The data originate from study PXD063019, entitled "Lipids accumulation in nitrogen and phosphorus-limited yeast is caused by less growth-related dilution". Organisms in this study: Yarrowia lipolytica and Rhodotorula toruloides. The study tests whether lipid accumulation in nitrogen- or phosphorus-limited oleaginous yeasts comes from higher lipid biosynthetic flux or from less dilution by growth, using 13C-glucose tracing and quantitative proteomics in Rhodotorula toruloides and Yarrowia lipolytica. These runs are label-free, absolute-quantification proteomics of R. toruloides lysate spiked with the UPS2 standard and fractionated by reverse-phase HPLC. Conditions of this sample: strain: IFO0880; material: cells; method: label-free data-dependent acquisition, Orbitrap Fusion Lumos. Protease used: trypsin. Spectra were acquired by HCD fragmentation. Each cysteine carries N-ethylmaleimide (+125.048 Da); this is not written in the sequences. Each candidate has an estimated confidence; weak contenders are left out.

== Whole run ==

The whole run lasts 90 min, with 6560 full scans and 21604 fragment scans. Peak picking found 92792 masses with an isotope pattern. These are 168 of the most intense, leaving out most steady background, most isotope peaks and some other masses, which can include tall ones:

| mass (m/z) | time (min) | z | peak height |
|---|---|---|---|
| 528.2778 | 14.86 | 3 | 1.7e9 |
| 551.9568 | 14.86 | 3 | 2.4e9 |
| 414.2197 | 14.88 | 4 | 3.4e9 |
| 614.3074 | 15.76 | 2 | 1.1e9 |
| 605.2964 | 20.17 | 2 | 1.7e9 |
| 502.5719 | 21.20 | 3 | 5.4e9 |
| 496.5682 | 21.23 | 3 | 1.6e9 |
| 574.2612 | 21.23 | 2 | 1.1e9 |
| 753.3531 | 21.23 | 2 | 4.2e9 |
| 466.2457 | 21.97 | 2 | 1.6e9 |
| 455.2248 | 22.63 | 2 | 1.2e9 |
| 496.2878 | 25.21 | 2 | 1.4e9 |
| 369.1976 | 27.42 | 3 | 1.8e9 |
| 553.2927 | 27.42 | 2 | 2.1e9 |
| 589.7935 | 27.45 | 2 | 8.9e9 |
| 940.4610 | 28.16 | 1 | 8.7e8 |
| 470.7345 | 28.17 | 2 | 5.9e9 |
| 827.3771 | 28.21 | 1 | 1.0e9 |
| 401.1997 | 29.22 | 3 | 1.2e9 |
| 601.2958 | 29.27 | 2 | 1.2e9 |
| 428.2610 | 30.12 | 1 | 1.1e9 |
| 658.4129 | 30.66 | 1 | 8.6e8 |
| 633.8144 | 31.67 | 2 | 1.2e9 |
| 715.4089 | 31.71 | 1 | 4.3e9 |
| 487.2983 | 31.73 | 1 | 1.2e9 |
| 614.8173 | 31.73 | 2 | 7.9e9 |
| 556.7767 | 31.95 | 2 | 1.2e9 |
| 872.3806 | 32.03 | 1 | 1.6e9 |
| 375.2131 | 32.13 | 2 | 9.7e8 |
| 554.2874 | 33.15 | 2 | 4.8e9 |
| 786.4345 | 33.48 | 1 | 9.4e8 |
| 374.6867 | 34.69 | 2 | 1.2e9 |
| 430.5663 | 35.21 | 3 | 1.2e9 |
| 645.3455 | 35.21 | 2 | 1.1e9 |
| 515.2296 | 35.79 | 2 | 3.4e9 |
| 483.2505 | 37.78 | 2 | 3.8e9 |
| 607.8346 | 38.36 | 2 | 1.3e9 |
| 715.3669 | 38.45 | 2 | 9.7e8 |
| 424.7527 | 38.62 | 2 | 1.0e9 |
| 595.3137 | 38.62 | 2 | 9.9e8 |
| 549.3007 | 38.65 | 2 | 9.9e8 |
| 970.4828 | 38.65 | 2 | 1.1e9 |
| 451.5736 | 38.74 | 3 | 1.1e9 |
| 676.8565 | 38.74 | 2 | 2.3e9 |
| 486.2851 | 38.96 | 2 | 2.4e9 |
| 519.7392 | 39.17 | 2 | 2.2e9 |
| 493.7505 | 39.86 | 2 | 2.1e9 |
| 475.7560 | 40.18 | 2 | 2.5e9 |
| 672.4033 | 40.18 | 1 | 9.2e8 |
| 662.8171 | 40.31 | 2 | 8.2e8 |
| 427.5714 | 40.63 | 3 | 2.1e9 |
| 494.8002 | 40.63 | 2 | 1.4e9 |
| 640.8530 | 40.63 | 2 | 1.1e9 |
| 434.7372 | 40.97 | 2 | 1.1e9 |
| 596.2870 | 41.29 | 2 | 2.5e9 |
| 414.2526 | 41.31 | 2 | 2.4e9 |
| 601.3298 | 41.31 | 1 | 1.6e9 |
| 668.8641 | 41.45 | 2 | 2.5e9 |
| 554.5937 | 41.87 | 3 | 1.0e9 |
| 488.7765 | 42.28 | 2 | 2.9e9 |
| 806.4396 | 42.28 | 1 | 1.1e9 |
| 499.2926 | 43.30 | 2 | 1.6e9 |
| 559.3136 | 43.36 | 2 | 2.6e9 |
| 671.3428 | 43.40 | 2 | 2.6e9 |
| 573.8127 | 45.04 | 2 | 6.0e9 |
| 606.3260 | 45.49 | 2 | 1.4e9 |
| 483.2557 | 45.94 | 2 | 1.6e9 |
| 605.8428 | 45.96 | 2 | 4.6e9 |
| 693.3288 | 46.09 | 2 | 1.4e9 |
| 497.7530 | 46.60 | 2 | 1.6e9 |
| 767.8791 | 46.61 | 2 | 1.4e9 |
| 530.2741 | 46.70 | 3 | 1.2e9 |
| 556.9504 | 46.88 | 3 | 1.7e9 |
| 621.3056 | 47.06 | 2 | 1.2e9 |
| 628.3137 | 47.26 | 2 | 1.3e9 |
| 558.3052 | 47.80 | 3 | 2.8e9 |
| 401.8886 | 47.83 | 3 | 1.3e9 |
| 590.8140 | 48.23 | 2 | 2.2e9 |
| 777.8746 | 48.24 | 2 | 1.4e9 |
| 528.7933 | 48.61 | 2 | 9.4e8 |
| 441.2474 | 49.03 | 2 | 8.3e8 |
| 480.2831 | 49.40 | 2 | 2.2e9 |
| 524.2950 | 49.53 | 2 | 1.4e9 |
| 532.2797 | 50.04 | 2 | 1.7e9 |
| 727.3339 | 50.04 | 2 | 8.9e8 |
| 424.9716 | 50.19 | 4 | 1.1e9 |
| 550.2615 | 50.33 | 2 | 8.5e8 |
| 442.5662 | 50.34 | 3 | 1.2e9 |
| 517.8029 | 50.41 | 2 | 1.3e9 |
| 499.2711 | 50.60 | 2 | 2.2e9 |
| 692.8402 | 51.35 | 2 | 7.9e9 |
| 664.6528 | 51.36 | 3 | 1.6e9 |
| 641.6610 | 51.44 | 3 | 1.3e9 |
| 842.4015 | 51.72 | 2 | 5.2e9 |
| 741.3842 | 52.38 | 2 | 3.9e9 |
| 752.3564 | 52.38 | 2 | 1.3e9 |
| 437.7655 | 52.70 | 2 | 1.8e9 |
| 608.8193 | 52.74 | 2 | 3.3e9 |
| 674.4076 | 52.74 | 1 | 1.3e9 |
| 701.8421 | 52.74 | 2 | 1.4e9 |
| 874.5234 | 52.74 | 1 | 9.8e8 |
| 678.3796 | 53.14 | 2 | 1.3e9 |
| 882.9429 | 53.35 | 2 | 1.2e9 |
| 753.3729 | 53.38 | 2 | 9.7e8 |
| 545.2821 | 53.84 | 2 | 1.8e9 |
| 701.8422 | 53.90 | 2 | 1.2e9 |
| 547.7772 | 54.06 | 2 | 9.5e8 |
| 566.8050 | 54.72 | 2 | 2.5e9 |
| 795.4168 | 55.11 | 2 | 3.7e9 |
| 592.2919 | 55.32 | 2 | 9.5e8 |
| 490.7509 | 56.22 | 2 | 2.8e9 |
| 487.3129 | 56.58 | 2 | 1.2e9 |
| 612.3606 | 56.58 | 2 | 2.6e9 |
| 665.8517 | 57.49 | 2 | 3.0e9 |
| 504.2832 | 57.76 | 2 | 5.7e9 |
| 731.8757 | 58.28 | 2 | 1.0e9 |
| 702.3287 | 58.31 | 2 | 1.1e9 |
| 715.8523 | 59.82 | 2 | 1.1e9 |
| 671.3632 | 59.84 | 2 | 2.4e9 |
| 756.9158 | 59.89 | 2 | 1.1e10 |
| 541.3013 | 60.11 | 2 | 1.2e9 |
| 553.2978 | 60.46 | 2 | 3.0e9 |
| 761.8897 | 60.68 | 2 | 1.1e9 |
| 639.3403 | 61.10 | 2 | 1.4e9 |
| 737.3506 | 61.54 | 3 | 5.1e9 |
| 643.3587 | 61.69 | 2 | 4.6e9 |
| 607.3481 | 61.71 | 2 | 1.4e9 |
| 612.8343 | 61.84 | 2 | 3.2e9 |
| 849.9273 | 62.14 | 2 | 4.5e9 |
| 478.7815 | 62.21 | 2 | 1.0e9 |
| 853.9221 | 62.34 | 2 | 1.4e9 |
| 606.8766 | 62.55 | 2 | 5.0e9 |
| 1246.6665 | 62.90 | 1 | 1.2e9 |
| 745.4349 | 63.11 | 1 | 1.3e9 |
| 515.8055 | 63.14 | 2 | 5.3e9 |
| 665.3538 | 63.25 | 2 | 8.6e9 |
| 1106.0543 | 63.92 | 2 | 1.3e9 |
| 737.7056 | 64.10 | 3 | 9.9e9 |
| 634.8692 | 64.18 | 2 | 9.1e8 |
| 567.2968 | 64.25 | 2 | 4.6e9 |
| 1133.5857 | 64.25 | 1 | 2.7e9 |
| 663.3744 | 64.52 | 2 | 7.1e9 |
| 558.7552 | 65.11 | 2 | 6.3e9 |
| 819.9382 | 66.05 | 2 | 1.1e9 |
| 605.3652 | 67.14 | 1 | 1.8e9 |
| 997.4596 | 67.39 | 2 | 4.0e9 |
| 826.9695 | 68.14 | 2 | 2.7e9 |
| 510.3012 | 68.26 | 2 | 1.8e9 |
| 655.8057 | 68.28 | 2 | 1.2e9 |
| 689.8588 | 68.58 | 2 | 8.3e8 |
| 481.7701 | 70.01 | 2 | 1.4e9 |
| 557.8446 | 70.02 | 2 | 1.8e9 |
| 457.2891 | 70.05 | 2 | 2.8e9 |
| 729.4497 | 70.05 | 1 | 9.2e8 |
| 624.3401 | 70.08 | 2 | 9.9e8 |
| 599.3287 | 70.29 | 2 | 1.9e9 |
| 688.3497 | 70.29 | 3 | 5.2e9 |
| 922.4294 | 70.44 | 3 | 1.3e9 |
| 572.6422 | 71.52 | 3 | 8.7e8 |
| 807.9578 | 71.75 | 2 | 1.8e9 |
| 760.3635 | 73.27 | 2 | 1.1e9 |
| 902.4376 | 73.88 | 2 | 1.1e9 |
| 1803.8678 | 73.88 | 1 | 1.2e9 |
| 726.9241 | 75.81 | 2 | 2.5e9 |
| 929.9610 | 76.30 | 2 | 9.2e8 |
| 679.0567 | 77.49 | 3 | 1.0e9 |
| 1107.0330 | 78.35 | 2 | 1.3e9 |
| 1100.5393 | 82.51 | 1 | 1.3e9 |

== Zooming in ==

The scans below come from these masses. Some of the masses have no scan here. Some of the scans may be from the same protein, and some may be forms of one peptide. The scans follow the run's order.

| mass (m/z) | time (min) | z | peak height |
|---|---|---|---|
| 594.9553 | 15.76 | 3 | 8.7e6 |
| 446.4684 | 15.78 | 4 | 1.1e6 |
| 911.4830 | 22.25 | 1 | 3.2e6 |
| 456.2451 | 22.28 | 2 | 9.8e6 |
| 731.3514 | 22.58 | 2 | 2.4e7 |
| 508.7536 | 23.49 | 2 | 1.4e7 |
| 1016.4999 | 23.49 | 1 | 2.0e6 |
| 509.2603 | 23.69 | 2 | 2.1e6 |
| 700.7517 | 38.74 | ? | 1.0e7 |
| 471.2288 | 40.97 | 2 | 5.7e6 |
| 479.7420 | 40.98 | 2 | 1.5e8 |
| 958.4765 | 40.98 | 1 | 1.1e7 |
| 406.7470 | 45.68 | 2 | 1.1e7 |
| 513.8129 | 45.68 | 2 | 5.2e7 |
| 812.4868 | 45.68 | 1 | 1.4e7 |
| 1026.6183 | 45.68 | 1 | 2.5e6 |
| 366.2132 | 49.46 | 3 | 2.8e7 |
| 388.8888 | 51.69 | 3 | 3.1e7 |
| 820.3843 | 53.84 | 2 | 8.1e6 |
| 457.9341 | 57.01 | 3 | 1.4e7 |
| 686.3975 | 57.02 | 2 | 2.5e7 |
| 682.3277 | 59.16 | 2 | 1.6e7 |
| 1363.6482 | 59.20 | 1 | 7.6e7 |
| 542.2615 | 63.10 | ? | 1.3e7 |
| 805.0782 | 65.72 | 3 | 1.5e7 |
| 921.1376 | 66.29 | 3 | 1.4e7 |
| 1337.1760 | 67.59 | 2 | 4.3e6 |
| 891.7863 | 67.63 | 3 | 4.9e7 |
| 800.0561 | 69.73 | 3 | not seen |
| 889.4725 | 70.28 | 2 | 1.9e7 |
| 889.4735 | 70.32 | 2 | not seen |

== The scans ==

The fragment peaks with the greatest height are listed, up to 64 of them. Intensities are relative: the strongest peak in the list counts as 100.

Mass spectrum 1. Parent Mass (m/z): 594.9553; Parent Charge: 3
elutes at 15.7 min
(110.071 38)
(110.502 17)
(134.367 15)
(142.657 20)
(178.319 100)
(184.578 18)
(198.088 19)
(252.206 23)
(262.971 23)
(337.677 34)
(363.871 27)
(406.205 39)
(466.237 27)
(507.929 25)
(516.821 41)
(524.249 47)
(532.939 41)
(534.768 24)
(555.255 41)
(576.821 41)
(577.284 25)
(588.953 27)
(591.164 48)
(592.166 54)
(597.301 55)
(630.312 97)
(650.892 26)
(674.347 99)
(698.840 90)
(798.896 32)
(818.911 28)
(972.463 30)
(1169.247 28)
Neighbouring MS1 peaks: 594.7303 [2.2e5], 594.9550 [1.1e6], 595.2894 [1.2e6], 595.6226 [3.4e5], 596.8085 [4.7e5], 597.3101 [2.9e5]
ID: DASIHPDHVHPSSQQK
Reliability: 0.90
Close rivals: none close
Fragment ions: 110.071 H immonium, 337.677 y6²⁺, 406.205 y7²⁺, 524.249 b5, 555.255 b10²⁺, 577.284 y5, 588.953 precursor-H2O³⁺, 630.312 y11²⁺, 674.347 y6, 698.840 y12²⁺, 798.896 y14²⁺, 972.463 b9

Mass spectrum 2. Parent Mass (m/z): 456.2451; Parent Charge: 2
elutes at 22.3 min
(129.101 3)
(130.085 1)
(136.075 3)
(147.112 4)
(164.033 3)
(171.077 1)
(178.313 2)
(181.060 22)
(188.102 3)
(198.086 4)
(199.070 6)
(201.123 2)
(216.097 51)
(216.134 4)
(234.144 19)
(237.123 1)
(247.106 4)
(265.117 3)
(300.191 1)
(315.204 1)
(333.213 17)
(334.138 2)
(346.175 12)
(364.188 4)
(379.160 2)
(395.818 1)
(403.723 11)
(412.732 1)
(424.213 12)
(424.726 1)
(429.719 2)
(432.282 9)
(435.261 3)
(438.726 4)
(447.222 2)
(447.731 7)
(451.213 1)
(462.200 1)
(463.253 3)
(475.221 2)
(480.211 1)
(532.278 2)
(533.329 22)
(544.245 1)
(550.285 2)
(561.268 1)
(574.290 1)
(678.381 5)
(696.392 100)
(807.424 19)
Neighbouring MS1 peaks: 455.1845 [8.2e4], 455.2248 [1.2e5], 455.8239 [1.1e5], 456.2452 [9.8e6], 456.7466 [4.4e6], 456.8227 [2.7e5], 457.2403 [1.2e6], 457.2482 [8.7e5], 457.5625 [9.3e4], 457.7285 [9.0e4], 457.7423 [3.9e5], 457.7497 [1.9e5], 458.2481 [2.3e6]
ID: SQYTVVSK
Reliability: 0.99
Close rivals: none close
Fragment ions: 129.101 y1-H2O, 130.085 y1-NH3, 136.075 Y immonium, 147.112 y1, 188.102 a2, 198.086 b2-H2O, 199.070 b2-NH3, 201.123 int TV, 216.097 b2, 216.134 y2-H2O, 234.144 y2, 237.123 int YT-CO, 247.106 int YT-H2O, 265.117 int YT, 300.191 int TVV, 315.204 y3-H2O, 333.213 y3, 346.175 int YTV-H2O, 364.188 int YTV, 379.160 b3, 403.723 y7-H2O²⁺, 412.732 y7²⁺, 432.282 y4, 447.731 precursor-NH3²⁺, 462.200 b4-H2O, 463.253 int YTVV, 480.211 b4, 533.329 y5, 561.268 b5-H2O, 678.381 y6-H2O, 696.392 y6, 807.424 y7-NH3

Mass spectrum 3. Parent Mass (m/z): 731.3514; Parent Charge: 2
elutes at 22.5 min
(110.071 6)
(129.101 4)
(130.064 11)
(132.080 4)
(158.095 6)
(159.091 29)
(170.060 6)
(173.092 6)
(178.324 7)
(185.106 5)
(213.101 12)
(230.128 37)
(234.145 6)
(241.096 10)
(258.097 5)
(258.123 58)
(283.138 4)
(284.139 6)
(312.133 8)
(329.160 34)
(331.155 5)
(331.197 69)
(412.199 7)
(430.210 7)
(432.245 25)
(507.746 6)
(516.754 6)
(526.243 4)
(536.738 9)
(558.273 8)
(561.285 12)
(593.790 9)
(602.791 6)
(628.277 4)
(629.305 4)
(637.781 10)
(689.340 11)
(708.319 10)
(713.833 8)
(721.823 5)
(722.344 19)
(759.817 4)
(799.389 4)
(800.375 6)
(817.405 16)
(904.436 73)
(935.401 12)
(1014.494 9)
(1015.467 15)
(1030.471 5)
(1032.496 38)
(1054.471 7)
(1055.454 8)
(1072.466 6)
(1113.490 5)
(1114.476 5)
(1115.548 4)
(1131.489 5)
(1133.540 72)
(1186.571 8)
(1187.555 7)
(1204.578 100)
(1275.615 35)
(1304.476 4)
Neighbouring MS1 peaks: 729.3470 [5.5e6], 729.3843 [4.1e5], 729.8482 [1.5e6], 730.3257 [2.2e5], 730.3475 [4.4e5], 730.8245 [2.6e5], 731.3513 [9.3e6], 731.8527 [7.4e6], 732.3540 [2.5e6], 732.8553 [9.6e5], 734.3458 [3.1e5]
ID: WAATQSQQETPSK
Reliability: 0.99
Close rivals: none close
Fragment ions: 129.101 y1-H2O, 159.091 W immonium, 173.092 int AT, 230.128 a2, 234.145 y2, 258.123 b2, 329.160 b3, 331.197 y3, 412.199 b4-H2O, 430.210 b4, 432.245 y4, 507.746 y9-H2O²⁺, 516.754 y9²⁺, 558.273 b5, 561.285 y5, 593.790 y11-H2O²⁺, 602.791 y11²⁺, 628.277 b6-NH3, 629.305 y12-H2O²⁺, 689.340 y6, 722.344 precursor-H2O²⁺, 799.389 y7-H2O, 800.375 y7-NH3, 817.405 y7, 904.436 y8, 1014.494 y9-H2O, 1015.467 y9-NH3, 1030.471 b9, 1032.496 y9, 1113.490 b10-H2O, 1114.476 b10-NH3, 1131.489 b10, 1133.540 y10, 1186.571 y11-H2O, 1187.555 y11-NH3, 1204.578 y11, 1275.615 y12

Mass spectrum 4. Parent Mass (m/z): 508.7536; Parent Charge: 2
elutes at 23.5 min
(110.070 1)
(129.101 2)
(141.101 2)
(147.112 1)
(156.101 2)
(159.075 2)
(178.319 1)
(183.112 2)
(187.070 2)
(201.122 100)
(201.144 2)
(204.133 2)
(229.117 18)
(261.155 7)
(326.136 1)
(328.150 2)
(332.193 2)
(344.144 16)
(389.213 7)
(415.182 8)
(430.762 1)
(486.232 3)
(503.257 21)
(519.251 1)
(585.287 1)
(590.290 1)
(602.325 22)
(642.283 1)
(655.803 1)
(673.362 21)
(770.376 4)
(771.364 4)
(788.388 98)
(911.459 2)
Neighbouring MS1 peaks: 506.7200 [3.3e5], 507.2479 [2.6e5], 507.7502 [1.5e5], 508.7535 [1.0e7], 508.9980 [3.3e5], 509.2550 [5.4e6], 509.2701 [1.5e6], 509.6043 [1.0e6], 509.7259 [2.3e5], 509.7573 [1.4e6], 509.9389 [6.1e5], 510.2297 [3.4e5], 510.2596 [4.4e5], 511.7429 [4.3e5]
ID: DIDAVNGAGGK
Reliability: 0.99
Close rivals: none close
Fragment ions: 129.101 y1-H2O, 147.112 y1, 159.075 int DA-CO, 187.070 int DA, 201.122 a2, 204.133 y2, 229.117 b2, 261.155 y3, 326.136 b3-H2O, 332.193 y4, 344.144 b3, 389.213 y5, 415.182 b4, 486.232 y6-NH3, 503.257 y6, 602.325 y7, 673.362 y8, 770.376 y9-H2O, 771.364 y9-NH3, 788.388 y9

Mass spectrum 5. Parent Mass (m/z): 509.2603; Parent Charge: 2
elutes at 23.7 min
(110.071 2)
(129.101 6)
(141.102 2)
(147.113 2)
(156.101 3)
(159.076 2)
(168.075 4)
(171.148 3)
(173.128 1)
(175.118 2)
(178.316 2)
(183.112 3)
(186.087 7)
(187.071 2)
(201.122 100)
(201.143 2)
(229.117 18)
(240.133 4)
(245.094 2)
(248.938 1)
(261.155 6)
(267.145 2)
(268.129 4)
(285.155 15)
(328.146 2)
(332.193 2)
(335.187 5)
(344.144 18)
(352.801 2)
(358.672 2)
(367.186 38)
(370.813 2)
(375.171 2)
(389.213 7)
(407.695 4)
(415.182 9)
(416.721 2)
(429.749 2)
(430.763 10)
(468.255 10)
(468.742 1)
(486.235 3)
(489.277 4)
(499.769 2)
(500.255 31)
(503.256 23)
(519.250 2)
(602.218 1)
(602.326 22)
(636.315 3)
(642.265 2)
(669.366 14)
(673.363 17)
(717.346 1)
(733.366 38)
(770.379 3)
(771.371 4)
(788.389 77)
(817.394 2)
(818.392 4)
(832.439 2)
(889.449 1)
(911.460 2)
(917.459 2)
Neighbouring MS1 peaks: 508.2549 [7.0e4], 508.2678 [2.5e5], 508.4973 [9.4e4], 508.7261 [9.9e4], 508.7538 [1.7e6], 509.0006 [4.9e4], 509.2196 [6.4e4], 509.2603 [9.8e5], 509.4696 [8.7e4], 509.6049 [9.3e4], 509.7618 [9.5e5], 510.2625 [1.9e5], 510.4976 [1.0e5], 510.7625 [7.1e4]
ID: DIDAVNGAGGK picked at isotope +1
Reliability: 0.90
Close rivals: none close
Fragment ions: 129.101 y1-H2O, 147.113 y1, 159.076 int DA-CO, 186.087 int GAG, 187.071 int DA, 201.122 a2, 229.117 b2, 261.155 y3, 285.155 int AVN, 332.193 y4, 344.144 b3, 389.213 y5, 415.182 b4, 486.235 y6-NH3, 503.256 y6, 602.326 y7, 673.363 y8, 770.379 y9-H2O, 788.389 y9

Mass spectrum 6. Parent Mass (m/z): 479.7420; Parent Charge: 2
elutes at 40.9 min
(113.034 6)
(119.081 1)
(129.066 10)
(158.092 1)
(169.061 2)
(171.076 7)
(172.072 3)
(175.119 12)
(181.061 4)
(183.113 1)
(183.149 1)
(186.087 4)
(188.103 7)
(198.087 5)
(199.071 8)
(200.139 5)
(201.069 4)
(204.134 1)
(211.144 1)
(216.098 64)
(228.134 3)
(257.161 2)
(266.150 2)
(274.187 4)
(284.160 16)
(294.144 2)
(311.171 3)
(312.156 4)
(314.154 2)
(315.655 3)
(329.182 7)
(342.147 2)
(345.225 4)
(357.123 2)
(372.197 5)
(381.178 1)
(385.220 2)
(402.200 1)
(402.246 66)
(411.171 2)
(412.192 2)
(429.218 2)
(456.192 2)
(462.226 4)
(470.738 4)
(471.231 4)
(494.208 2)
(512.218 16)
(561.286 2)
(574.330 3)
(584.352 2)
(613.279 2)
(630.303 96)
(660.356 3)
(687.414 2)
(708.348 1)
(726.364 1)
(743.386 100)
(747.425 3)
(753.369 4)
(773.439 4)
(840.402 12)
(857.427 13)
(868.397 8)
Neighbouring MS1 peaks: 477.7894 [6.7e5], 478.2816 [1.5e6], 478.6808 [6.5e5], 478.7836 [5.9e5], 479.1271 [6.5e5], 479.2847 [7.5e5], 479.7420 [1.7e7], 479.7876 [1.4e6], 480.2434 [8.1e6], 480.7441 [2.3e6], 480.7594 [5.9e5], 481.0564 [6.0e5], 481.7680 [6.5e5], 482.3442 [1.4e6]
ID: TNLCGAVR
Reliability: 0.99
Close rivals: none close
Fragment ions: 129.066 int GA, 158.092 y1-NH3, 175.119 y1, 188.103 a2, 198.087 b2-H2O, 199.071 b2-NH3, 200.139 int NL-CO, 216.098 b2, 228.134 int NL, 257.161 y2-NH3, 274.187 y2, 311.171 b3-H2O, 312.156 b3-NH3, 314.154 int LC-CO, 315.655 y5²⁺, 329.182 b3, 342.147 int LC, 345.225 y3, 357.123 int CGA, 372.197 y6²⁺, 385.220 y4-NH3, 402.246 y4, 429.218 y7²⁺, 456.192 int NLC, 470.738 precursor-H2O²⁺, 471.231 precursor-NH3²⁺, 613.279 y5-NH3, 630.303 y5, 726.364 y6-NH3, 743.386 y6, 840.402 y7-NH3, 857.427 y7

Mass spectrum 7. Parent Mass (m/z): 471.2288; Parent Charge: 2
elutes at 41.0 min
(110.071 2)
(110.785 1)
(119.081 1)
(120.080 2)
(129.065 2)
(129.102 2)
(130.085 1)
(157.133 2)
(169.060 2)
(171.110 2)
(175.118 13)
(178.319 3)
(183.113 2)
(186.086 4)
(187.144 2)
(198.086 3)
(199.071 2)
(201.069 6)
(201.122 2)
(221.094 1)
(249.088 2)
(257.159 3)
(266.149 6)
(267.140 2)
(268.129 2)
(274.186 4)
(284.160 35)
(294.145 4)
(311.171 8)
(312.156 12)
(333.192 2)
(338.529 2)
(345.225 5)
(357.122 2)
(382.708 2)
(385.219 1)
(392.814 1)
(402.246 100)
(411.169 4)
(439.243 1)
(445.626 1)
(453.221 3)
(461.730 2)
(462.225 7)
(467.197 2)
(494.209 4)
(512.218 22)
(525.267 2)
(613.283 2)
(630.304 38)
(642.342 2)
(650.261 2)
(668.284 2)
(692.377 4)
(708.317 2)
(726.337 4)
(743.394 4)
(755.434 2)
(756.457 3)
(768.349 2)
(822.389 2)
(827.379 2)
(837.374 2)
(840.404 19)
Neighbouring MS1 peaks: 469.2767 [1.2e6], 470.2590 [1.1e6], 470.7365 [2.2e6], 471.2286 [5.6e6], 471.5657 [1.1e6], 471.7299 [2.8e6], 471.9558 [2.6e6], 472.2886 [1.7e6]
Compared with scan 6, the neutral mass is about 17.03 Da lighter. Recurring here: scan 6's y1, y2, y3, y4, y5 and y6. Shifted by that mass: scan 6's b2 to 199.071, b3 to 312.156, y7 to 840.404.
ID: TN[Ammonia-loss]LCGAVR
Reliability: 0.75
Close rivals: none close
Fragment ions: 129.065 int GA, 175.118 y1, 199.071 b2, 257.159 y2-NH3, 274.186 y2, 284.160 a3, 294.145 b3-H2O, 312.156 b3, 345.225 y3, 357.122 int CGA, 385.219 y4-NH3, 402.246 y4, 462.225 precursor-H2O²⁺, 613.283 y5-NH3, 630.304 y5, 650.261 b6-H2O, 743.394 y6, 840.404 y7

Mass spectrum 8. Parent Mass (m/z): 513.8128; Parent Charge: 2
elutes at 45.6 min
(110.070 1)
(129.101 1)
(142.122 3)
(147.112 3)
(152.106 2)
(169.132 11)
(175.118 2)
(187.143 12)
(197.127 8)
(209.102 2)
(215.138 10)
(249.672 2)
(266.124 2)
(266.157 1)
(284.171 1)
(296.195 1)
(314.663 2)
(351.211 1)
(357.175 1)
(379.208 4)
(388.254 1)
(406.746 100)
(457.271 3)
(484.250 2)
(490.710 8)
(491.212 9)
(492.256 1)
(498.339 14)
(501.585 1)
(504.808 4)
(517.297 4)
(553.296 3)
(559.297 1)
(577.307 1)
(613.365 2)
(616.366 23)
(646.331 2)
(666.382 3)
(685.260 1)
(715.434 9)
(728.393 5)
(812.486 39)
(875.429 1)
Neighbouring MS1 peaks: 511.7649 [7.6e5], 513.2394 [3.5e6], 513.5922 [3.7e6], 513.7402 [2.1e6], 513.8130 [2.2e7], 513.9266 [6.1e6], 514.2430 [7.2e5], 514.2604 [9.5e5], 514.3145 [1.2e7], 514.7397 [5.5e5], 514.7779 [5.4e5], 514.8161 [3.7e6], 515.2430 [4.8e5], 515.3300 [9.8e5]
ID: LTPVVEQIK
Reliability: 0.99
Close rivals: none close
Fragment ions: 129.101 y1-H2O, 147.112 y1, 187.143 a2, 197.127 b2-H2O, 215.138 b2, 296.195 int PVV, 357.175 int VEQ, 388.254 y3, 406.746 y7²⁺, 457.271 y8²⁺, 504.808 precursor-H2O²⁺, 517.297 y4, 553.296 int PVVEQ, 616.366 y5, 666.382 int PVVEQI, 715.434 y6, 812.486 y7

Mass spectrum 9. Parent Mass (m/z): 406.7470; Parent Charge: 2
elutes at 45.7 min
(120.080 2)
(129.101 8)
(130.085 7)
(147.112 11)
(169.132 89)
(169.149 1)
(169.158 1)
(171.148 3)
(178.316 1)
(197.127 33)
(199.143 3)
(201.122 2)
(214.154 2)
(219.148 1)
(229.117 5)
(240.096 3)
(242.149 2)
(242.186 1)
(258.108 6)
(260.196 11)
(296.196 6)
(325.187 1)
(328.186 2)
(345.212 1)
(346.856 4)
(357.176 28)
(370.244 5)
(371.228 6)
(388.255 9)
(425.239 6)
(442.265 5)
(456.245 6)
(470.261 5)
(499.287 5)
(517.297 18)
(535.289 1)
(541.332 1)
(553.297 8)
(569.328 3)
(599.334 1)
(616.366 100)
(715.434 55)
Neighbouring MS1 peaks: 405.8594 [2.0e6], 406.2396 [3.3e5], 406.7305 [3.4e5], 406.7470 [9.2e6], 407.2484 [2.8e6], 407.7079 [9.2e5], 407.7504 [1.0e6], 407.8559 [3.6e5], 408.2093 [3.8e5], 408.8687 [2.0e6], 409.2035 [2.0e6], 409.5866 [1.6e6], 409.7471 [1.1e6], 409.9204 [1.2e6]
Against scan 8, the neutral mass is about 214.13 Da lighter. The two peak together, so the shorter may have broken off the longer in the ion source. Shared peaks include that scan's y1, y3, y4, y5 and y6.
ID: PVVEQIK
Reliability: 0.99
Close rivals: none close
Fragment ions: 129.101 y1-H2O, 130.085 y1-NH3, 147.112 y1, 169.132 a2, 171.148 int VV-CO, 197.127 b2, 199.143 int VV, 201.122 int VE-CO, 214.154 int QI-CO, 229.117 int VE, 240.096 int EQ-H2O, 242.149 int QI, 242.186 y2-H2O, 258.108 int EQ, 260.196 y2, 296.196 b3, 328.186 int VVE, 357.176 int VEQ, 370.244 y3-H2O, 371.228 y3-NH3, 388.255 y3, 425.239 b4, 456.245 int VVEQ, 470.261 int VEQI, 499.287 y4-H2O, 517.297 y4, 535.289 b5-H2O, 553.297 b5, 599.334 y5-NH3, 616.366 y5, 715.434 y6

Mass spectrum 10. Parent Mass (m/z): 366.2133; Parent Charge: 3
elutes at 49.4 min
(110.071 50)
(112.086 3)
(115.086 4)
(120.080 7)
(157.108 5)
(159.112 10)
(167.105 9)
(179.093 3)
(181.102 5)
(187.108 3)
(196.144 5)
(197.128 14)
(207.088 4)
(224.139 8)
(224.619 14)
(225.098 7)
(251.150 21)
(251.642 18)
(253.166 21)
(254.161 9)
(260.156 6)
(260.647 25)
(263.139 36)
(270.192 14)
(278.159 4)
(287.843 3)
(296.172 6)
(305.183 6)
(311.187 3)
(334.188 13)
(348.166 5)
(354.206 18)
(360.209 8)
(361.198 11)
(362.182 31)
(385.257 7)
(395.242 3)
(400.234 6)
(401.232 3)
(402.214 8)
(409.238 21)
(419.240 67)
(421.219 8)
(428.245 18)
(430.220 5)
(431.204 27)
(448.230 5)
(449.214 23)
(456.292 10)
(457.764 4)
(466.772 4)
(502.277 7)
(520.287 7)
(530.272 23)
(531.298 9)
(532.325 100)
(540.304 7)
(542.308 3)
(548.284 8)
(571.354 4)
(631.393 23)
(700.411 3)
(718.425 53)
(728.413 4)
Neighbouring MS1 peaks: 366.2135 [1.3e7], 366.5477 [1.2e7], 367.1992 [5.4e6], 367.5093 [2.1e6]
ID: QLHSVLRPF
Reliability: 0.99
Close rivals: none close
Fragment ions: 110.071 H immonium, 112.086 R-NH3 immonium, 120.080 F immonium, 159.112 int SV-CO, 181.102 b3-H2O²⁺, 187.108 int SV, 207.088 int HS-H2O, 224.139 b2-H2O, 224.619 b4-H2O²⁺, 225.098 int HS, 251.150 int LH, 254.161 int RP, 263.139 y2, 270.192 int LR, 360.209 precursor-H2O³⁺, 361.198 b3-H2O, 362.182 b3-NH3, 401.232 y3-H2O, 402.214 y3-NH3, 409.238 b7-NH3²⁺, 419.240 y3, 428.245 y7²⁺, 448.230 b4-H2O, 449.214 b4-NH3, 456.292 int SVLR, 457.764 b8-NH3²⁺, 532.325 y4, 548.284 b5-NH3, 631.393 y5, 700.411 y6-H2O, 718.425 y6

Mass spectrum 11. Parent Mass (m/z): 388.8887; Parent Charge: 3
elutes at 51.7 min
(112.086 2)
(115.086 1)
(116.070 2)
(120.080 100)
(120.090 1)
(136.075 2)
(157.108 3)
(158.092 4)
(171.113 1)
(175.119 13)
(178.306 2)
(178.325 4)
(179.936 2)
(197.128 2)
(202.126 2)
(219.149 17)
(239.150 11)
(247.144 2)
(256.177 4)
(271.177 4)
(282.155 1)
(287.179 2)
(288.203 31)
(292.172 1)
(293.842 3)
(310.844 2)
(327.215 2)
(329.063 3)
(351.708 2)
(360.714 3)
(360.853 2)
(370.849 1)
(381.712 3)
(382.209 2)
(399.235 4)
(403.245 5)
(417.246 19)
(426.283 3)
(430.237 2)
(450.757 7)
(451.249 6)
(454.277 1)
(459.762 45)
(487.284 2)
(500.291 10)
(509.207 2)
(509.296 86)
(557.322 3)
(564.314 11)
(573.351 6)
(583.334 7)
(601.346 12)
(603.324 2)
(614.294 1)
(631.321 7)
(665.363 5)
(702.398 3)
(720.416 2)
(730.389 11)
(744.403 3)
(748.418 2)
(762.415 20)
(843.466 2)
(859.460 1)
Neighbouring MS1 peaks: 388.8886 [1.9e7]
ID: FVRPTFELR
Reliability: 0.99
Close rivals: none close
Fragment ions: 112.086 R-NH3 immonium, 120.080 F immonium, 157.108 y1-H2O, 158.092 y1-NH3, 175.119 y1, 202.126 b3²⁺, 219.149 a2, 247.144 b2, 256.177 int VR, 271.177 y2-NH3, 288.203 y2, 292.172 b5-H2O²⁺, 381.712 y6²⁺, 399.235 y3-H2O, 403.245 b3, 417.246 y3, 450.757 y7-H2O²⁺, 451.249 y7-NH3²⁺, 454.277 int VRPT, 459.762 y7²⁺, 509.296 y8²⁺, 564.314 y4, 573.351 a5, 583.334 b5-H2O, 601.346 b5, 665.363 y5, 720.416 a6, 744.403 y6-H2O, 748.418 b6, 762.415 y6

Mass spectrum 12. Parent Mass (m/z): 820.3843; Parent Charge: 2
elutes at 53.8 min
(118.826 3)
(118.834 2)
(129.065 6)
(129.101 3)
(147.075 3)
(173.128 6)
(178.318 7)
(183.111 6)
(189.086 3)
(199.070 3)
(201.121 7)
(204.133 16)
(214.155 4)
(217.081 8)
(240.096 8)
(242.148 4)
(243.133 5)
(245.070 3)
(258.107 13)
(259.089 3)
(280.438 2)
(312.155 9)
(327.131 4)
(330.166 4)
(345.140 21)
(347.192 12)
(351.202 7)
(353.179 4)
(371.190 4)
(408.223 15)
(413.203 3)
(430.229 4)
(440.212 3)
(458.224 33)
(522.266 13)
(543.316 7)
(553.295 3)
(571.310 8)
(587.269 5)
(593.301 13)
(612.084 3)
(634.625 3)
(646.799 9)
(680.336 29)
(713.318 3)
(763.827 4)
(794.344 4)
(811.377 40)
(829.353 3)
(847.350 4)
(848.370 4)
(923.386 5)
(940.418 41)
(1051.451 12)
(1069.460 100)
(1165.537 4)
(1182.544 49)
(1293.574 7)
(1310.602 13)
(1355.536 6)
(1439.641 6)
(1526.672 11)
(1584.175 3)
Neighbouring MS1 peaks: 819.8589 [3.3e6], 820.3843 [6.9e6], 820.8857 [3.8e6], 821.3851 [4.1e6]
ID: ISEQIEEMSANGFGK
Reliability: 0.99
Close rivals: none close
Fragment ions: 129.101 y1-H2O, 173.128 a2, 183.111 b2-H2O, 189.086 int SE-CO, 199.070 int SE-H2O, 201.121 b2, 204.133 y2, 214.155 int QI-CO, 217.081 int SE, 240.096 int EQ-H2O, 242.148 int QI, 243.133 int IE, 258.107 int EQ, 259.089 int EE, 312.155 b3-H2O, 327.131 int SEQ-H2O, 330.166 b3, 345.140 int SEQ, 351.202 y3, 353.179 int EQI-H2O, 371.190 int EQI, 408.223 y4, 430.229 a4, 440.212 b4-H2O, 458.224 b4, 522.266 y5, 543.316 a5, 553.295 b5-H2O, 571.310 b5, 593.301 y6, 646.799 y12-H2O²⁺, 680.336 y7, 794.344 y8-NH3, 811.377 y8, 923.386 y9-NH3, 940.418 y9, 1051.451 y10-H2O, 1069.460 y10, 1182.544 y11, 1293.574 y12-NH3, 1310.602 y12, 1439.641 y13, 1526.672 y14

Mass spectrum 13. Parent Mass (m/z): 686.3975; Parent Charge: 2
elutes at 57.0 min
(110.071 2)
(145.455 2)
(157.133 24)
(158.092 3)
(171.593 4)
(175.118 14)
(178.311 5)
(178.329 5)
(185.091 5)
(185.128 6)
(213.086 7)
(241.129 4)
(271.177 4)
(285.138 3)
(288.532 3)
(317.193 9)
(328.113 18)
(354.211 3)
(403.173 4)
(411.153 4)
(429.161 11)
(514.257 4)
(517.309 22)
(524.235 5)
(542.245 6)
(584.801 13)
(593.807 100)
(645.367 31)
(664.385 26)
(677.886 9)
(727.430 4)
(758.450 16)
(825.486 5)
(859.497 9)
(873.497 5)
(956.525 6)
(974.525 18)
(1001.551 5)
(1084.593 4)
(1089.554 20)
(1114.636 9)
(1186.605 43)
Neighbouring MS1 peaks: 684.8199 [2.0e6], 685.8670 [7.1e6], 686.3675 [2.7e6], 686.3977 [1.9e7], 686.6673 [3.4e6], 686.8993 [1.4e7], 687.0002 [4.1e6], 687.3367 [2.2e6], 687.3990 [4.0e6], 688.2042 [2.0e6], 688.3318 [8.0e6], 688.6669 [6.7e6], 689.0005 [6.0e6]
ID: TRLQNIVMQLR
Reliability: 0.90
Close rivals: none close
Fragment ions: 158.092 y1-NH3, 175.118 y1, 241.129 b2-NH3, 271.177 y2-NH3, 354.211 b3-NH3, 677.886 precursor-NH3²⁺, 825.486 b7, 873.497 y7, 956.525 b8, 1001.551 y8, 1084.593 b9, 1114.636 y9

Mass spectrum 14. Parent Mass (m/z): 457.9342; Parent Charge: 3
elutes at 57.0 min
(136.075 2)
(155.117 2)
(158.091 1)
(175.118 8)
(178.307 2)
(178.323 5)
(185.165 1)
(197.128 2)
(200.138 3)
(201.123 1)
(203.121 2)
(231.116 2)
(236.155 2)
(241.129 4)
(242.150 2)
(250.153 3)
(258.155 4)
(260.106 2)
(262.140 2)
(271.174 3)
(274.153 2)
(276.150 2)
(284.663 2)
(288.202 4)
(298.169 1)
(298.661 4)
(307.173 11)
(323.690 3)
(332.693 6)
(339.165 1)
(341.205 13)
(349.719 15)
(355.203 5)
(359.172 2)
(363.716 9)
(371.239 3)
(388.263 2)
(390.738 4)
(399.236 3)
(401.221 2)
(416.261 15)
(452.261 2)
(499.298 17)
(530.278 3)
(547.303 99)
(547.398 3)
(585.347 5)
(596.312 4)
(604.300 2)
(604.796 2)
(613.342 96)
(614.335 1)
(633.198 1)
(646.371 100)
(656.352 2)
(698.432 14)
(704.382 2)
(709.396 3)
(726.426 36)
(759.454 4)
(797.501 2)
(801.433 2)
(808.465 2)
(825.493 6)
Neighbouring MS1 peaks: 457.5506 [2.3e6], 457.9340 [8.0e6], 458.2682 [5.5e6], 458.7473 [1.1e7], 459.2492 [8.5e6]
ID: TRLQNIVMQLR
Reliability: 0.99
Close rivals: none close
Fragment ions: 158.091 y1-NH3, 175.118 y1, 203.121 int VM-CO, 231.116 int VM, 241.129 b2-NH3, 242.150 int LQ, 250.153 b4²⁺, 258.155 b2, 260.106 int MQ, 271.174 y2-NH3, 274.153 y4²⁺, 288.202 y2, 298.169 b5-H2O²⁺, 298.661 b5-NH3²⁺, 307.173 b5²⁺, 323.690 y5²⁺, 355.203 b6-NH3²⁺, 359.172 int VMQ, 363.716 b6²⁺, 371.239 b3, 399.236 y3-NH3, 416.261 y3, 452.261 precursor-NH3³⁺, 499.298 b4, 530.278 y4-NH3, 547.303 y4, 585.347 a5, 596.312 b5-NH3, 613.342 b5, 646.371 y5, 698.432 a6, 709.396 b6-NH3, 726.426 b6, 759.454 y6, 797.501 a7, 808.465 b7-NH3, 825.493 b7

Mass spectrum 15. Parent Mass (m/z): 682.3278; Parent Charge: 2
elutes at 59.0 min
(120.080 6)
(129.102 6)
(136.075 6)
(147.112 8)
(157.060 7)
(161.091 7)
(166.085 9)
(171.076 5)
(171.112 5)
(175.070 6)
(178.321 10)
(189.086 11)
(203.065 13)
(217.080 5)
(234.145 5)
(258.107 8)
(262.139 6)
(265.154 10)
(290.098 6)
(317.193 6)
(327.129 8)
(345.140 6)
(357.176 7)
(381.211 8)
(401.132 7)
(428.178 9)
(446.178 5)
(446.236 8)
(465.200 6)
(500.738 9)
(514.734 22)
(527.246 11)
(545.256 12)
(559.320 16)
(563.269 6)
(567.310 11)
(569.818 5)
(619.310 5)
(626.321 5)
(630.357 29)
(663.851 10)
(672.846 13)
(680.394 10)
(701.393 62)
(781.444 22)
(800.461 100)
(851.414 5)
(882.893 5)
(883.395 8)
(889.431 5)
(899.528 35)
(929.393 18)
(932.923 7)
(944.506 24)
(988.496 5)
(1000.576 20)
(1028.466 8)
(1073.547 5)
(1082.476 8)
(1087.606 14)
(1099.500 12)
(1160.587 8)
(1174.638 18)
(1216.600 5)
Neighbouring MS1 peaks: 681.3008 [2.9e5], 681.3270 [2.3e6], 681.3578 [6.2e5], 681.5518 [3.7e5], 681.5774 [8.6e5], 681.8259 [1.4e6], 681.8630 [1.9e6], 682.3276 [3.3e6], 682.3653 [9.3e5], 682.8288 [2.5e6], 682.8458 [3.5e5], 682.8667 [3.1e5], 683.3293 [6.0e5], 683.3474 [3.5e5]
ID: TANVQEGDNVAVF
Reliability: 0.80
Close rivals: none close
Fragment ions: 120.080 F immonium, 166.085 y1, 265.154 y2, 929.393 b9, 1028.466 b10, 1082.476 b11-NH3, 1099.500 b11

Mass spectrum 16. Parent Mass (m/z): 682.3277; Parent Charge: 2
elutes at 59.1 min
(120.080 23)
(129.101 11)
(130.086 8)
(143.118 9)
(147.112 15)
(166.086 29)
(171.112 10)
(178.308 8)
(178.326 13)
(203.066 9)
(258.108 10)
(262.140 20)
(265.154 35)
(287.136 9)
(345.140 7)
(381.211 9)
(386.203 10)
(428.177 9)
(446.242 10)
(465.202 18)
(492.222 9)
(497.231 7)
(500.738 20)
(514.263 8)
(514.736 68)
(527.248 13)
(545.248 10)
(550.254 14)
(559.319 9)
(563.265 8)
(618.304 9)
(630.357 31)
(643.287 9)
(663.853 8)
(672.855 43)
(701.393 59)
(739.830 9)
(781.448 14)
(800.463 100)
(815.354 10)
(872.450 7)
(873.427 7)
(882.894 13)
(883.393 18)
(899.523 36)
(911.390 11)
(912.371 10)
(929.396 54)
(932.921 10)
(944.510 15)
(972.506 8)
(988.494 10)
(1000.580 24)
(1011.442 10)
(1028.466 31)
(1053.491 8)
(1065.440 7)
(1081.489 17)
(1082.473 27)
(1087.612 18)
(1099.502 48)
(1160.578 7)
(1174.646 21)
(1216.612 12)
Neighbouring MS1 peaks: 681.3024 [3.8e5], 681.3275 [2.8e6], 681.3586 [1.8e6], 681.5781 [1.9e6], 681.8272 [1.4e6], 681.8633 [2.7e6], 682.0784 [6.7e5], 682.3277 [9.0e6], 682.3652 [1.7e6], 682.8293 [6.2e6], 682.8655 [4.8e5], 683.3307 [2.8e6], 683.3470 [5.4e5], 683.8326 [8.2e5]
ID: TANVQEGDNVAVF
Reliability: 0.99
Close rivals: none close
Fragment ions: 120.080 F immonium, 166.086 y1, 265.154 y2, 287.136 b3, 386.203 b4, 497.231 b5-NH3, 514.263 b5, 815.354 b8, 911.390 b9-H2O, 912.371 b9-NH3, 929.396 b9, 1011.442 b10-NH3, 1028.466 b10, 1081.489 b11-H2O, 1082.473 b11-NH3, 1099.502 b11

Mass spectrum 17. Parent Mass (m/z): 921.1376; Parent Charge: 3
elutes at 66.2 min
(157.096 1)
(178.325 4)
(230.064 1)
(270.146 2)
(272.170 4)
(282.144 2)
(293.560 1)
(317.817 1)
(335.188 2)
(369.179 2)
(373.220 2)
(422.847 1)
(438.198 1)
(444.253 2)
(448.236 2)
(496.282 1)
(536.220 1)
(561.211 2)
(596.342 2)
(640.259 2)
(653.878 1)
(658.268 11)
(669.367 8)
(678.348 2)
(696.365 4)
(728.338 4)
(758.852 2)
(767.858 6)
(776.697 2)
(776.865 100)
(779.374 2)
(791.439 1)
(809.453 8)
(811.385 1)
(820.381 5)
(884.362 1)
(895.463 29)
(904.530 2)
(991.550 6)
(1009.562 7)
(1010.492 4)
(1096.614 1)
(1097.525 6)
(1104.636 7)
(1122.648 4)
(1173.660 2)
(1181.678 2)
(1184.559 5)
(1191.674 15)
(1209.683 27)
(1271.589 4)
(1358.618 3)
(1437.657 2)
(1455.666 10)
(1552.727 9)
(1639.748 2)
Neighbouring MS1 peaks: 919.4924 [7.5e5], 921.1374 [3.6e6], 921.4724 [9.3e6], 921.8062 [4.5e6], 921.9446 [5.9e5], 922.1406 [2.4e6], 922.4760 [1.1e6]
ID: LSSGHTLLLSLSPPSSSSDPEPQATPR
Reliability: 0.99
Close rivals: none close
Fragment ions: 270.146 b3-H2O, 272.170 y2, 282.144 int SPP, 335.188 y6²⁺, 369.179 int SPPS, 373.220 y3, 444.253 y4, 448.236 y8²⁺, 496.282 b10-H2O²⁺, 561.211 int PSSSSD, 596.342 b12-H2O²⁺, 653.878 b13²⁺, 669.367 y6, 678.348 b7-H2O, 696.365 b7, 728.338 y14²⁺, 767.858 y15-H2O²⁺, 776.865 y15²⁺, 791.439 b8-H2O, 809.453 b8, 811.385 y16-H2O²⁺, 820.381 y16²⁺, 895.463 y8, 904.530 b9-H2O, 991.550 b10-H2O, 1009.562 b10, 1010.492 y9, 1097.525 y10, 1104.636 b11-H2O, 1122.648 b11, 1184.559 y11, 1191.674 b12-H2O, 1209.683 b12, 1271.589 y12, 1358.618 y13, 1437.657 y14-H2O, 1455.666 y14, 1552.727 y15, 1639.748 y16

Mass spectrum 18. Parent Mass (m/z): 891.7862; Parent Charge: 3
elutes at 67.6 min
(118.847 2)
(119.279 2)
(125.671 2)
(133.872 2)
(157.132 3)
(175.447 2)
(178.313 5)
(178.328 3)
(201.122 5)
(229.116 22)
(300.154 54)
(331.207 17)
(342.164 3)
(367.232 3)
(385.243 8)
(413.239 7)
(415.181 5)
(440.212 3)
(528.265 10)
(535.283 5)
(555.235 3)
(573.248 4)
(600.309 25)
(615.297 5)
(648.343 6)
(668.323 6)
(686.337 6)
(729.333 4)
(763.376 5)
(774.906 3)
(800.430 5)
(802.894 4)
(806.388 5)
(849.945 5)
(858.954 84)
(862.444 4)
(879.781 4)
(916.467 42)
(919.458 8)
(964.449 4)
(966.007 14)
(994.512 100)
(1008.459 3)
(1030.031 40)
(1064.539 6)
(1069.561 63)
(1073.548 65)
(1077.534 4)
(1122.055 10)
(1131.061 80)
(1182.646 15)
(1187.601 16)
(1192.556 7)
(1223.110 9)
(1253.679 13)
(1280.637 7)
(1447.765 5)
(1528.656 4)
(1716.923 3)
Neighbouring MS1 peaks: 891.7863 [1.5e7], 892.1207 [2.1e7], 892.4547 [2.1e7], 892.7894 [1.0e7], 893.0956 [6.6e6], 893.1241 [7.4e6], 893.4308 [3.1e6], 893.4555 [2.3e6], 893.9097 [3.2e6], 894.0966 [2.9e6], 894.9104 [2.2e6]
ID: LDALDSAGVDPATGHALPTASIPGDGVR
Reliability: 0.99
Close rivals: none close
Fragment ions: 201.122 a2, 229.116 b2, 300.154 b3, 331.207 y3, 385.243 a4, 413.239 b4, 415.181 int DALD, 528.265 b5, 535.283 y11²⁺, 600.309 y6, 615.297 b6, 668.323 b7-H2O, 686.337 b7, 774.906 y16²⁺, 800.430 y8, 802.894 b17²⁺, 849.945 y18-H2O²⁺, 858.954 y18²⁺, 916.467 y19²⁺, 966.007 y20²⁺, 994.512 y21²⁺, 1030.031 y22²⁺, 1064.539 y23-H2O²⁺, 1069.561 y11, 1073.548 y23²⁺, 1122.055 y24-H2O²⁺, 1131.061 y24²⁺, 1182.646 y12, 1187.601 y25²⁺, 1223.110 y26²⁺, 1253.679 y13, 1280.637 y27²⁺, 1447.765 y15

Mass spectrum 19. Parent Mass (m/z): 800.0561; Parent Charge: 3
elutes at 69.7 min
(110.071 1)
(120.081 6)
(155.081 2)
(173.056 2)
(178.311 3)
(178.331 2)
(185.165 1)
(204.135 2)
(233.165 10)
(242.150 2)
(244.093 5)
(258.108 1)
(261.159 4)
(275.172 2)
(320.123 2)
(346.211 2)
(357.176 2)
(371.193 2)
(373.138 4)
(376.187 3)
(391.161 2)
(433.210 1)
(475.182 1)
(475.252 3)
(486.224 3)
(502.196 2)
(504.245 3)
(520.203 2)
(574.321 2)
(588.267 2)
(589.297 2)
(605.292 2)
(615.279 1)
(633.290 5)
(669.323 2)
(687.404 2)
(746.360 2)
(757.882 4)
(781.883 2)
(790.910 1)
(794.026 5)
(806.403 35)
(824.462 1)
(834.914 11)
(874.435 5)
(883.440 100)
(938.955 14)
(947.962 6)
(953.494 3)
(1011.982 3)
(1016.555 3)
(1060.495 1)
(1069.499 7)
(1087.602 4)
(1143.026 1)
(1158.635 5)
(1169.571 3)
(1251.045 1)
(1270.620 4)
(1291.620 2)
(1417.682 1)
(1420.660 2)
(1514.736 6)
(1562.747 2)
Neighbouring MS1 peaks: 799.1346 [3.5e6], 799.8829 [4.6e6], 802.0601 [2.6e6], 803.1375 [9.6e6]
ID: LFDGAEPGPPFTTDEHLVEAAGK
Reliability: 0.99
Close rivals: none close
Fragment ions: 110.071 H immonium, 120.081 F immonium, 155.081 int PG, 173.056 int DG, 204.135 y2, 233.165 a2, 244.093 int DGA, 258.108 int GAE, 261.159 b2, 275.172 y3, 320.123 int FDG, 346.211 y4, 371.193 int VEAA, 373.138 int DGAE, 376.187 b3, 391.161 int FDGA, 433.210 b4, 475.252 y5, 504.245 b5, 574.321 y6, 605.292 a6, 615.279 b6-H2O, 633.290 b6, 687.404 y7, 757.882 y14²⁺, 806.403 y15²⁺, 824.462 y8, 834.914 y16²⁺, 874.435 y17-H2O²⁺, 883.440 y17²⁺, 938.955 y18-H2O²⁺, 947.962 y18²⁺, 953.494 y9, 1011.982 y20²⁺, 1060.495 y21-H2O²⁺, 1069.499 y21²⁺, 1143.026 y22²⁺, 1169.571 y11, 1270.620 y12, 1417.682 y13, 1514.736 y14

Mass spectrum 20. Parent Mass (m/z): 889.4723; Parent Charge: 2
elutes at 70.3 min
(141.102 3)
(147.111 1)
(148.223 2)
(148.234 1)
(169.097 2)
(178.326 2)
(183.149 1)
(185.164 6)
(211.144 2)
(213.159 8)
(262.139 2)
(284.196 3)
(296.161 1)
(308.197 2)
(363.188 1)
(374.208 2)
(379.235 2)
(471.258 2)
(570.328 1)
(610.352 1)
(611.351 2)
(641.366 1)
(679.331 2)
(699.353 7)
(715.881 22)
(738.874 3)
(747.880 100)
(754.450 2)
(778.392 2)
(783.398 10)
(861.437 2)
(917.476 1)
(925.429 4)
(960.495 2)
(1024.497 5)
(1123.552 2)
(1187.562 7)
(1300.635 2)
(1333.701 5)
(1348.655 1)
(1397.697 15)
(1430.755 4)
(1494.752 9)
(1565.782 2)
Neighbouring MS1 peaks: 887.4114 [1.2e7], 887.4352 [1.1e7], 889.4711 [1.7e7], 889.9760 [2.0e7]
ID: LVAPPLYVM[Oxidation]VTNTTDK
Reliability: 0.99
Close rivals: none close
Fragment ions: 141.102 int AP-CO, 147.111 y1, 169.097 int AP, 183.149 int PL-CO, 185.164 a2, 211.144 int PL, 213.159 b2, 262.139 y2, 284.196 b3, 308.197 int PPL, 363.188 y3, 374.208 int PLY, 379.235 int APPL, 471.258 int PPLY, 570.328 int PPLYV, 679.331 y6, 699.353 y12²⁺, 715.881 y13-CH4SO²⁺, 738.874 y13-H2O²⁺, 747.880 y13²⁺, 754.450 b7, 778.392 y7, 783.398 y14²⁺, 861.437 y8-CH4SO, 925.429 y8, 960.495 y9-CH4SO, 1024.497 y9, 1187.562 y10, 1300.635 y11, 1333.701 y12-CH4SO, 1397.697 y12, 1430.755 y13-CH4SO, 1494.752 y13, 1565.782 y14

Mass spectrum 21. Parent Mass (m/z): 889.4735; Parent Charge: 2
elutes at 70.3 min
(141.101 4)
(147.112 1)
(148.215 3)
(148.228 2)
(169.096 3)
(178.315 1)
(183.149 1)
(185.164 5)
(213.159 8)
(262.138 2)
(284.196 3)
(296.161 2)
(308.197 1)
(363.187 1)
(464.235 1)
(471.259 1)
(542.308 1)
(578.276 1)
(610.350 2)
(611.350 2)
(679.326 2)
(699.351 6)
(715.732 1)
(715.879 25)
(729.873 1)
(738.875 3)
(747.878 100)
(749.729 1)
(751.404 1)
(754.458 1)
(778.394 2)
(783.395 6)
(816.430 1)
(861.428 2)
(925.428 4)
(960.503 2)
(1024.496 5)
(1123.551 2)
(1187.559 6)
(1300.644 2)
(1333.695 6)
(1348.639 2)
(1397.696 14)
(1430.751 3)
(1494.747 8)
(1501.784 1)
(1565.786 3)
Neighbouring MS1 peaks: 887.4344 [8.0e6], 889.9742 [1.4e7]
The same precursor as scan 20 and at about the same time. Recurring here: that scan's y10, y11, y12, y12²⁺, y13, y13²⁺, y14 and y14²⁺.
ID: LVAPPLYVM[Oxidation]VTNTTDK
Reliability: 0.99
Close rivals: none close
Fragment ions: 141.101 int AP-CO, 147.112 y1, 169.096 int AP, 185.164 a2, 213.159 b2, 262.138 y2, 284.196 b3, 308.197 int PPL, 363.187 y3, 464.235 y4, 471.259 int PPLY, 578.276 y5, 679.326 y6, 699.351 y12²⁺, 715.879 y13-CH4SO²⁺, 738.875 y13-H2O²⁺, 747.878 y13²⁺, 778.394 y7, 783.395 y14²⁺, 861.428 y8-CH4SO, 925.428 y8, 960.503 y9-CH4SO, 1024.496 y9, 1187.559 y10, 1300.644 y11, 1333.695 y12-CH4SO, 1397.696 y12, 1430.751 y13-CH4SO, 1494.747 y13, 1501.784 y14-CH4SO, 1565.786 y14

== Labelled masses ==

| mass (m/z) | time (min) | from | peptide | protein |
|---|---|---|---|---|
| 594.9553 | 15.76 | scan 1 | DASIHPDHVHPSSQQK | TauD/TfdA-like domain-containing protein (A0A0K3CGJ8) |
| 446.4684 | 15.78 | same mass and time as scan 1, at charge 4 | DASIHPDHVHPSSQQK | TauD/TfdA-like domain-containing protein (A0A0K3CGJ8) |
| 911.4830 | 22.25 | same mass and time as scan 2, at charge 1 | SQYTVVSK | S-(hydroxymethyl)glutathione dehydrogenase (A0A061B927) |
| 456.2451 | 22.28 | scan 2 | SQYTVVSK | S-(hydroxymethyl)glutathione dehydrogenase (A0A061B927) |
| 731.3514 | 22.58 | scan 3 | WAATQSQQETPSK | RRM domain-containing protein (A0A0K3CIX2) |
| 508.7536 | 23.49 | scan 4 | DIDAVNGAGGK | BY PROTMAP: gi|472584647|gb|EMS22233.1| chromatin remodelling complex ATPase chain ISW1 [Rhodosporidium toruloides NP11] gi|647399247|emb|CDR43812.1| RHTO0S08e06172g1_1 [Rhodosporidium toruloides] (A0A0K3CEV6) |
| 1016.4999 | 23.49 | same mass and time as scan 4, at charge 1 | DIDAVNGAGGK | BY PROTMAP: gi|472584647|gb|EMS22233.1| chromatin remodelling complex ATPase chain ISW1 [Rhodosporidium toruloides NP11] gi|647399247|emb|CDR43812.1| RHTO0S08e06172g1_1 [Rhodosporidium toruloides] (A0A0K3CEV6) |
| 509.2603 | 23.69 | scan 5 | DIDAVNGAGGK picked at isotope +1 | BY PROTMAP: gi|472584647|gb|EMS22233.1| chromatin remodelling complex ATPase chain ISW1 [Rhodosporidium toruloides NP11] gi|647399247|emb|CDR43812.1| RHTO0S08e06172g1_1 [Rhodosporidium toruloides] (A0A0K3CEV6) |
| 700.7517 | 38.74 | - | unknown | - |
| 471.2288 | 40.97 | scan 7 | TN[Ammonia-loss]LCGAVR (uncertain) | S-(hydroxymethyl)glutathione dehydrogenase (A0A061B927), if the peptide is right |
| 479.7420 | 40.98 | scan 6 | TNLCGAVR | S-(hydroxymethyl)glutathione dehydrogenase (A0A061B927) |
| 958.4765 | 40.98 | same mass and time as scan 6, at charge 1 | TNLCGAVR | S-(hydroxymethyl)glutathione dehydrogenase (A0A061B927) |
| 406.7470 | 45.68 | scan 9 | PVVEQIK | RRM domain-containing protein (A0A0K3CIX2) |
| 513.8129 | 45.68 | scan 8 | LTPVVEQIK | RRM domain-containing protein (A0A0K3CIX2) |
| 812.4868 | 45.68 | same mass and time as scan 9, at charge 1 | PVVEQIK | RRM domain-containing protein (A0A0K3CIX2) |
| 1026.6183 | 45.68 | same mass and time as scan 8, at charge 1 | LTPVVEQIK | RRM domain-containing protein (A0A0K3CIX2) |
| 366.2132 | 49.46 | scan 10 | QLHSVLRPF | BY PROTMAP: gi|472584647|gb|EMS22233.1| chromatin remodelling complex ATPase chain ISW1 [Rhodosporidium toruloides NP11] gi|647399247|emb|CDR43812.1| RHTO0S08e06172g1_1 [Rhodosporidium toruloides] (A0A0K3CEV6) |
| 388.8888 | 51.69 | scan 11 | FVRPTFELR | TauD/TfdA-like domain-containing protein (A0A0K3CGJ8) |
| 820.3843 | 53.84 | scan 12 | ISEQIEEMSANGFGK | Nucleolar protein 9 (A0A0K3CAQ7) |
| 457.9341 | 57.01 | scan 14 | TRLQNIVMQLR | BY PROTMAP: gi|472584647|gb|EMS22233.1| chromatin remodelling complex ATPase chain ISW1 [Rhodosporidium toruloides NP11] gi|647399247|emb|CDR43812.1| RHTO0S08e06172g1_1 [Rhodosporidium toruloides] (A0A0K3CEV6) |
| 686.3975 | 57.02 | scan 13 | TRLQNIVMQLR | BY PROTMAP: gi|472584647|gb|EMS22233.1| chromatin remodelling complex ATPase chain ISW1 [Rhodosporidium toruloides NP11] gi|647399247|emb|CDR43812.1| RHTO0S08e06172g1_1 [Rhodosporidium toruloides] (A0A0K3CEV6) |
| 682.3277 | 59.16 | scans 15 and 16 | TANVQEGDNVAVF | S-(hydroxymethyl)glutathione dehydrogenase (A0A061B927) |
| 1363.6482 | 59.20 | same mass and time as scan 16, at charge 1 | TANVQEGDNVAVF | S-(hydroxymethyl)glutathione dehydrogenase (A0A061B927) |
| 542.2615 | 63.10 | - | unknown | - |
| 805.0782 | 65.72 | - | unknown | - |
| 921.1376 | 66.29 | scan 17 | LSSGHTLLLSLSPPSSSSDPEPQATPR | RRM domain-containing protein (A0A0K3CIX2) |
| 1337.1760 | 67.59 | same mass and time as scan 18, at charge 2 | LDALDSAGVDPATGHALPTASIPGDGVR | Nucleolar protein 9 (A0A0K3CAQ7) |
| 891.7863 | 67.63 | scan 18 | LDALDSAGVDPATGHALPTASIPGDGVR | Nucleolar protein 9 (A0A0K3CAQ7) |
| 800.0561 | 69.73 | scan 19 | LFDGAEPGPPFTTDEHLVEAAGK | BY PROTMAP: gi|472584647|gb|EMS22233.1| chromatin remodelling complex ATPase chain ISW1 [Rhodosporidium toruloides NP11] gi|647399247|emb|CDR43812.1| RHTO0S08e06172g1_1 [Rhodosporidium toruloides] (A0A0K3CEV6) |
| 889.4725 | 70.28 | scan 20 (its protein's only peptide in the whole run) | LVAPPLYVM[Oxidation]VTNTTDK | Eukaryotic translation initiation factor 2 subunit alpha (A0A511KHB3) (rests on one peptide) |
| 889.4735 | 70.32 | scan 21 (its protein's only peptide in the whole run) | LVAPPLYVM[Oxidation]VTNTTDK | Eukaryotic translation initiation factor 2 subunit alpha (A0A511KHB3) (rests on one peptide) |

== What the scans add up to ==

- Scans 1 and 11: 2 peptides of TauD/TfdA-like domain-containing protein (FGENESH: predicted gene_6.505, A0A0K3CGJ8). These scans cover residues 109-124 and 364-372 of its 509 residues.
- Scans 2, 6 and 16: 3 peptides of S-(hydroxymethyl)glutathione dehydrogenase (RHTO0S_08e01442g, A0A061B927). These scans cover residues 111-118, 150-157 and 189-201 of its 381 residues. Scans 7 and 15 may belong here too.
- Scans 3, 8, 9 and 17: 4 peptides of RRM domain-containing protein (FGENESH: predicted gene_9.90, A0A0K3CIX2). These scans cover residues 84-110, 218-230 and 776-784 of its 804 residues.
- Scans 4, 5, 10, 13, 14 and 19: 4 peptides of BY PROTMAP: gi|472584647|gb|EMS22233.1| chromatin remodelling complex ATPase chain ISW1 [Rhodosporidium toruloides NP11] gi|647399247|emb|CDR43812.1| RHTO0S08e06172g1_1 [Rhodosporidium toruloides] (FGENESH: predicted gene_5.508, A0A0K3CEV6). These scans cover residues 439-447, 487-497, 502-512 and 520-542 of its 1156 residues.
- Scans 12 and 18: 2 peptides of Nucleolar protein 9 (FGENESH: predicted gene_3.44, A0A0K3CAQ7). These scans cover residues 82-96 and 333-360 of its 807 residues.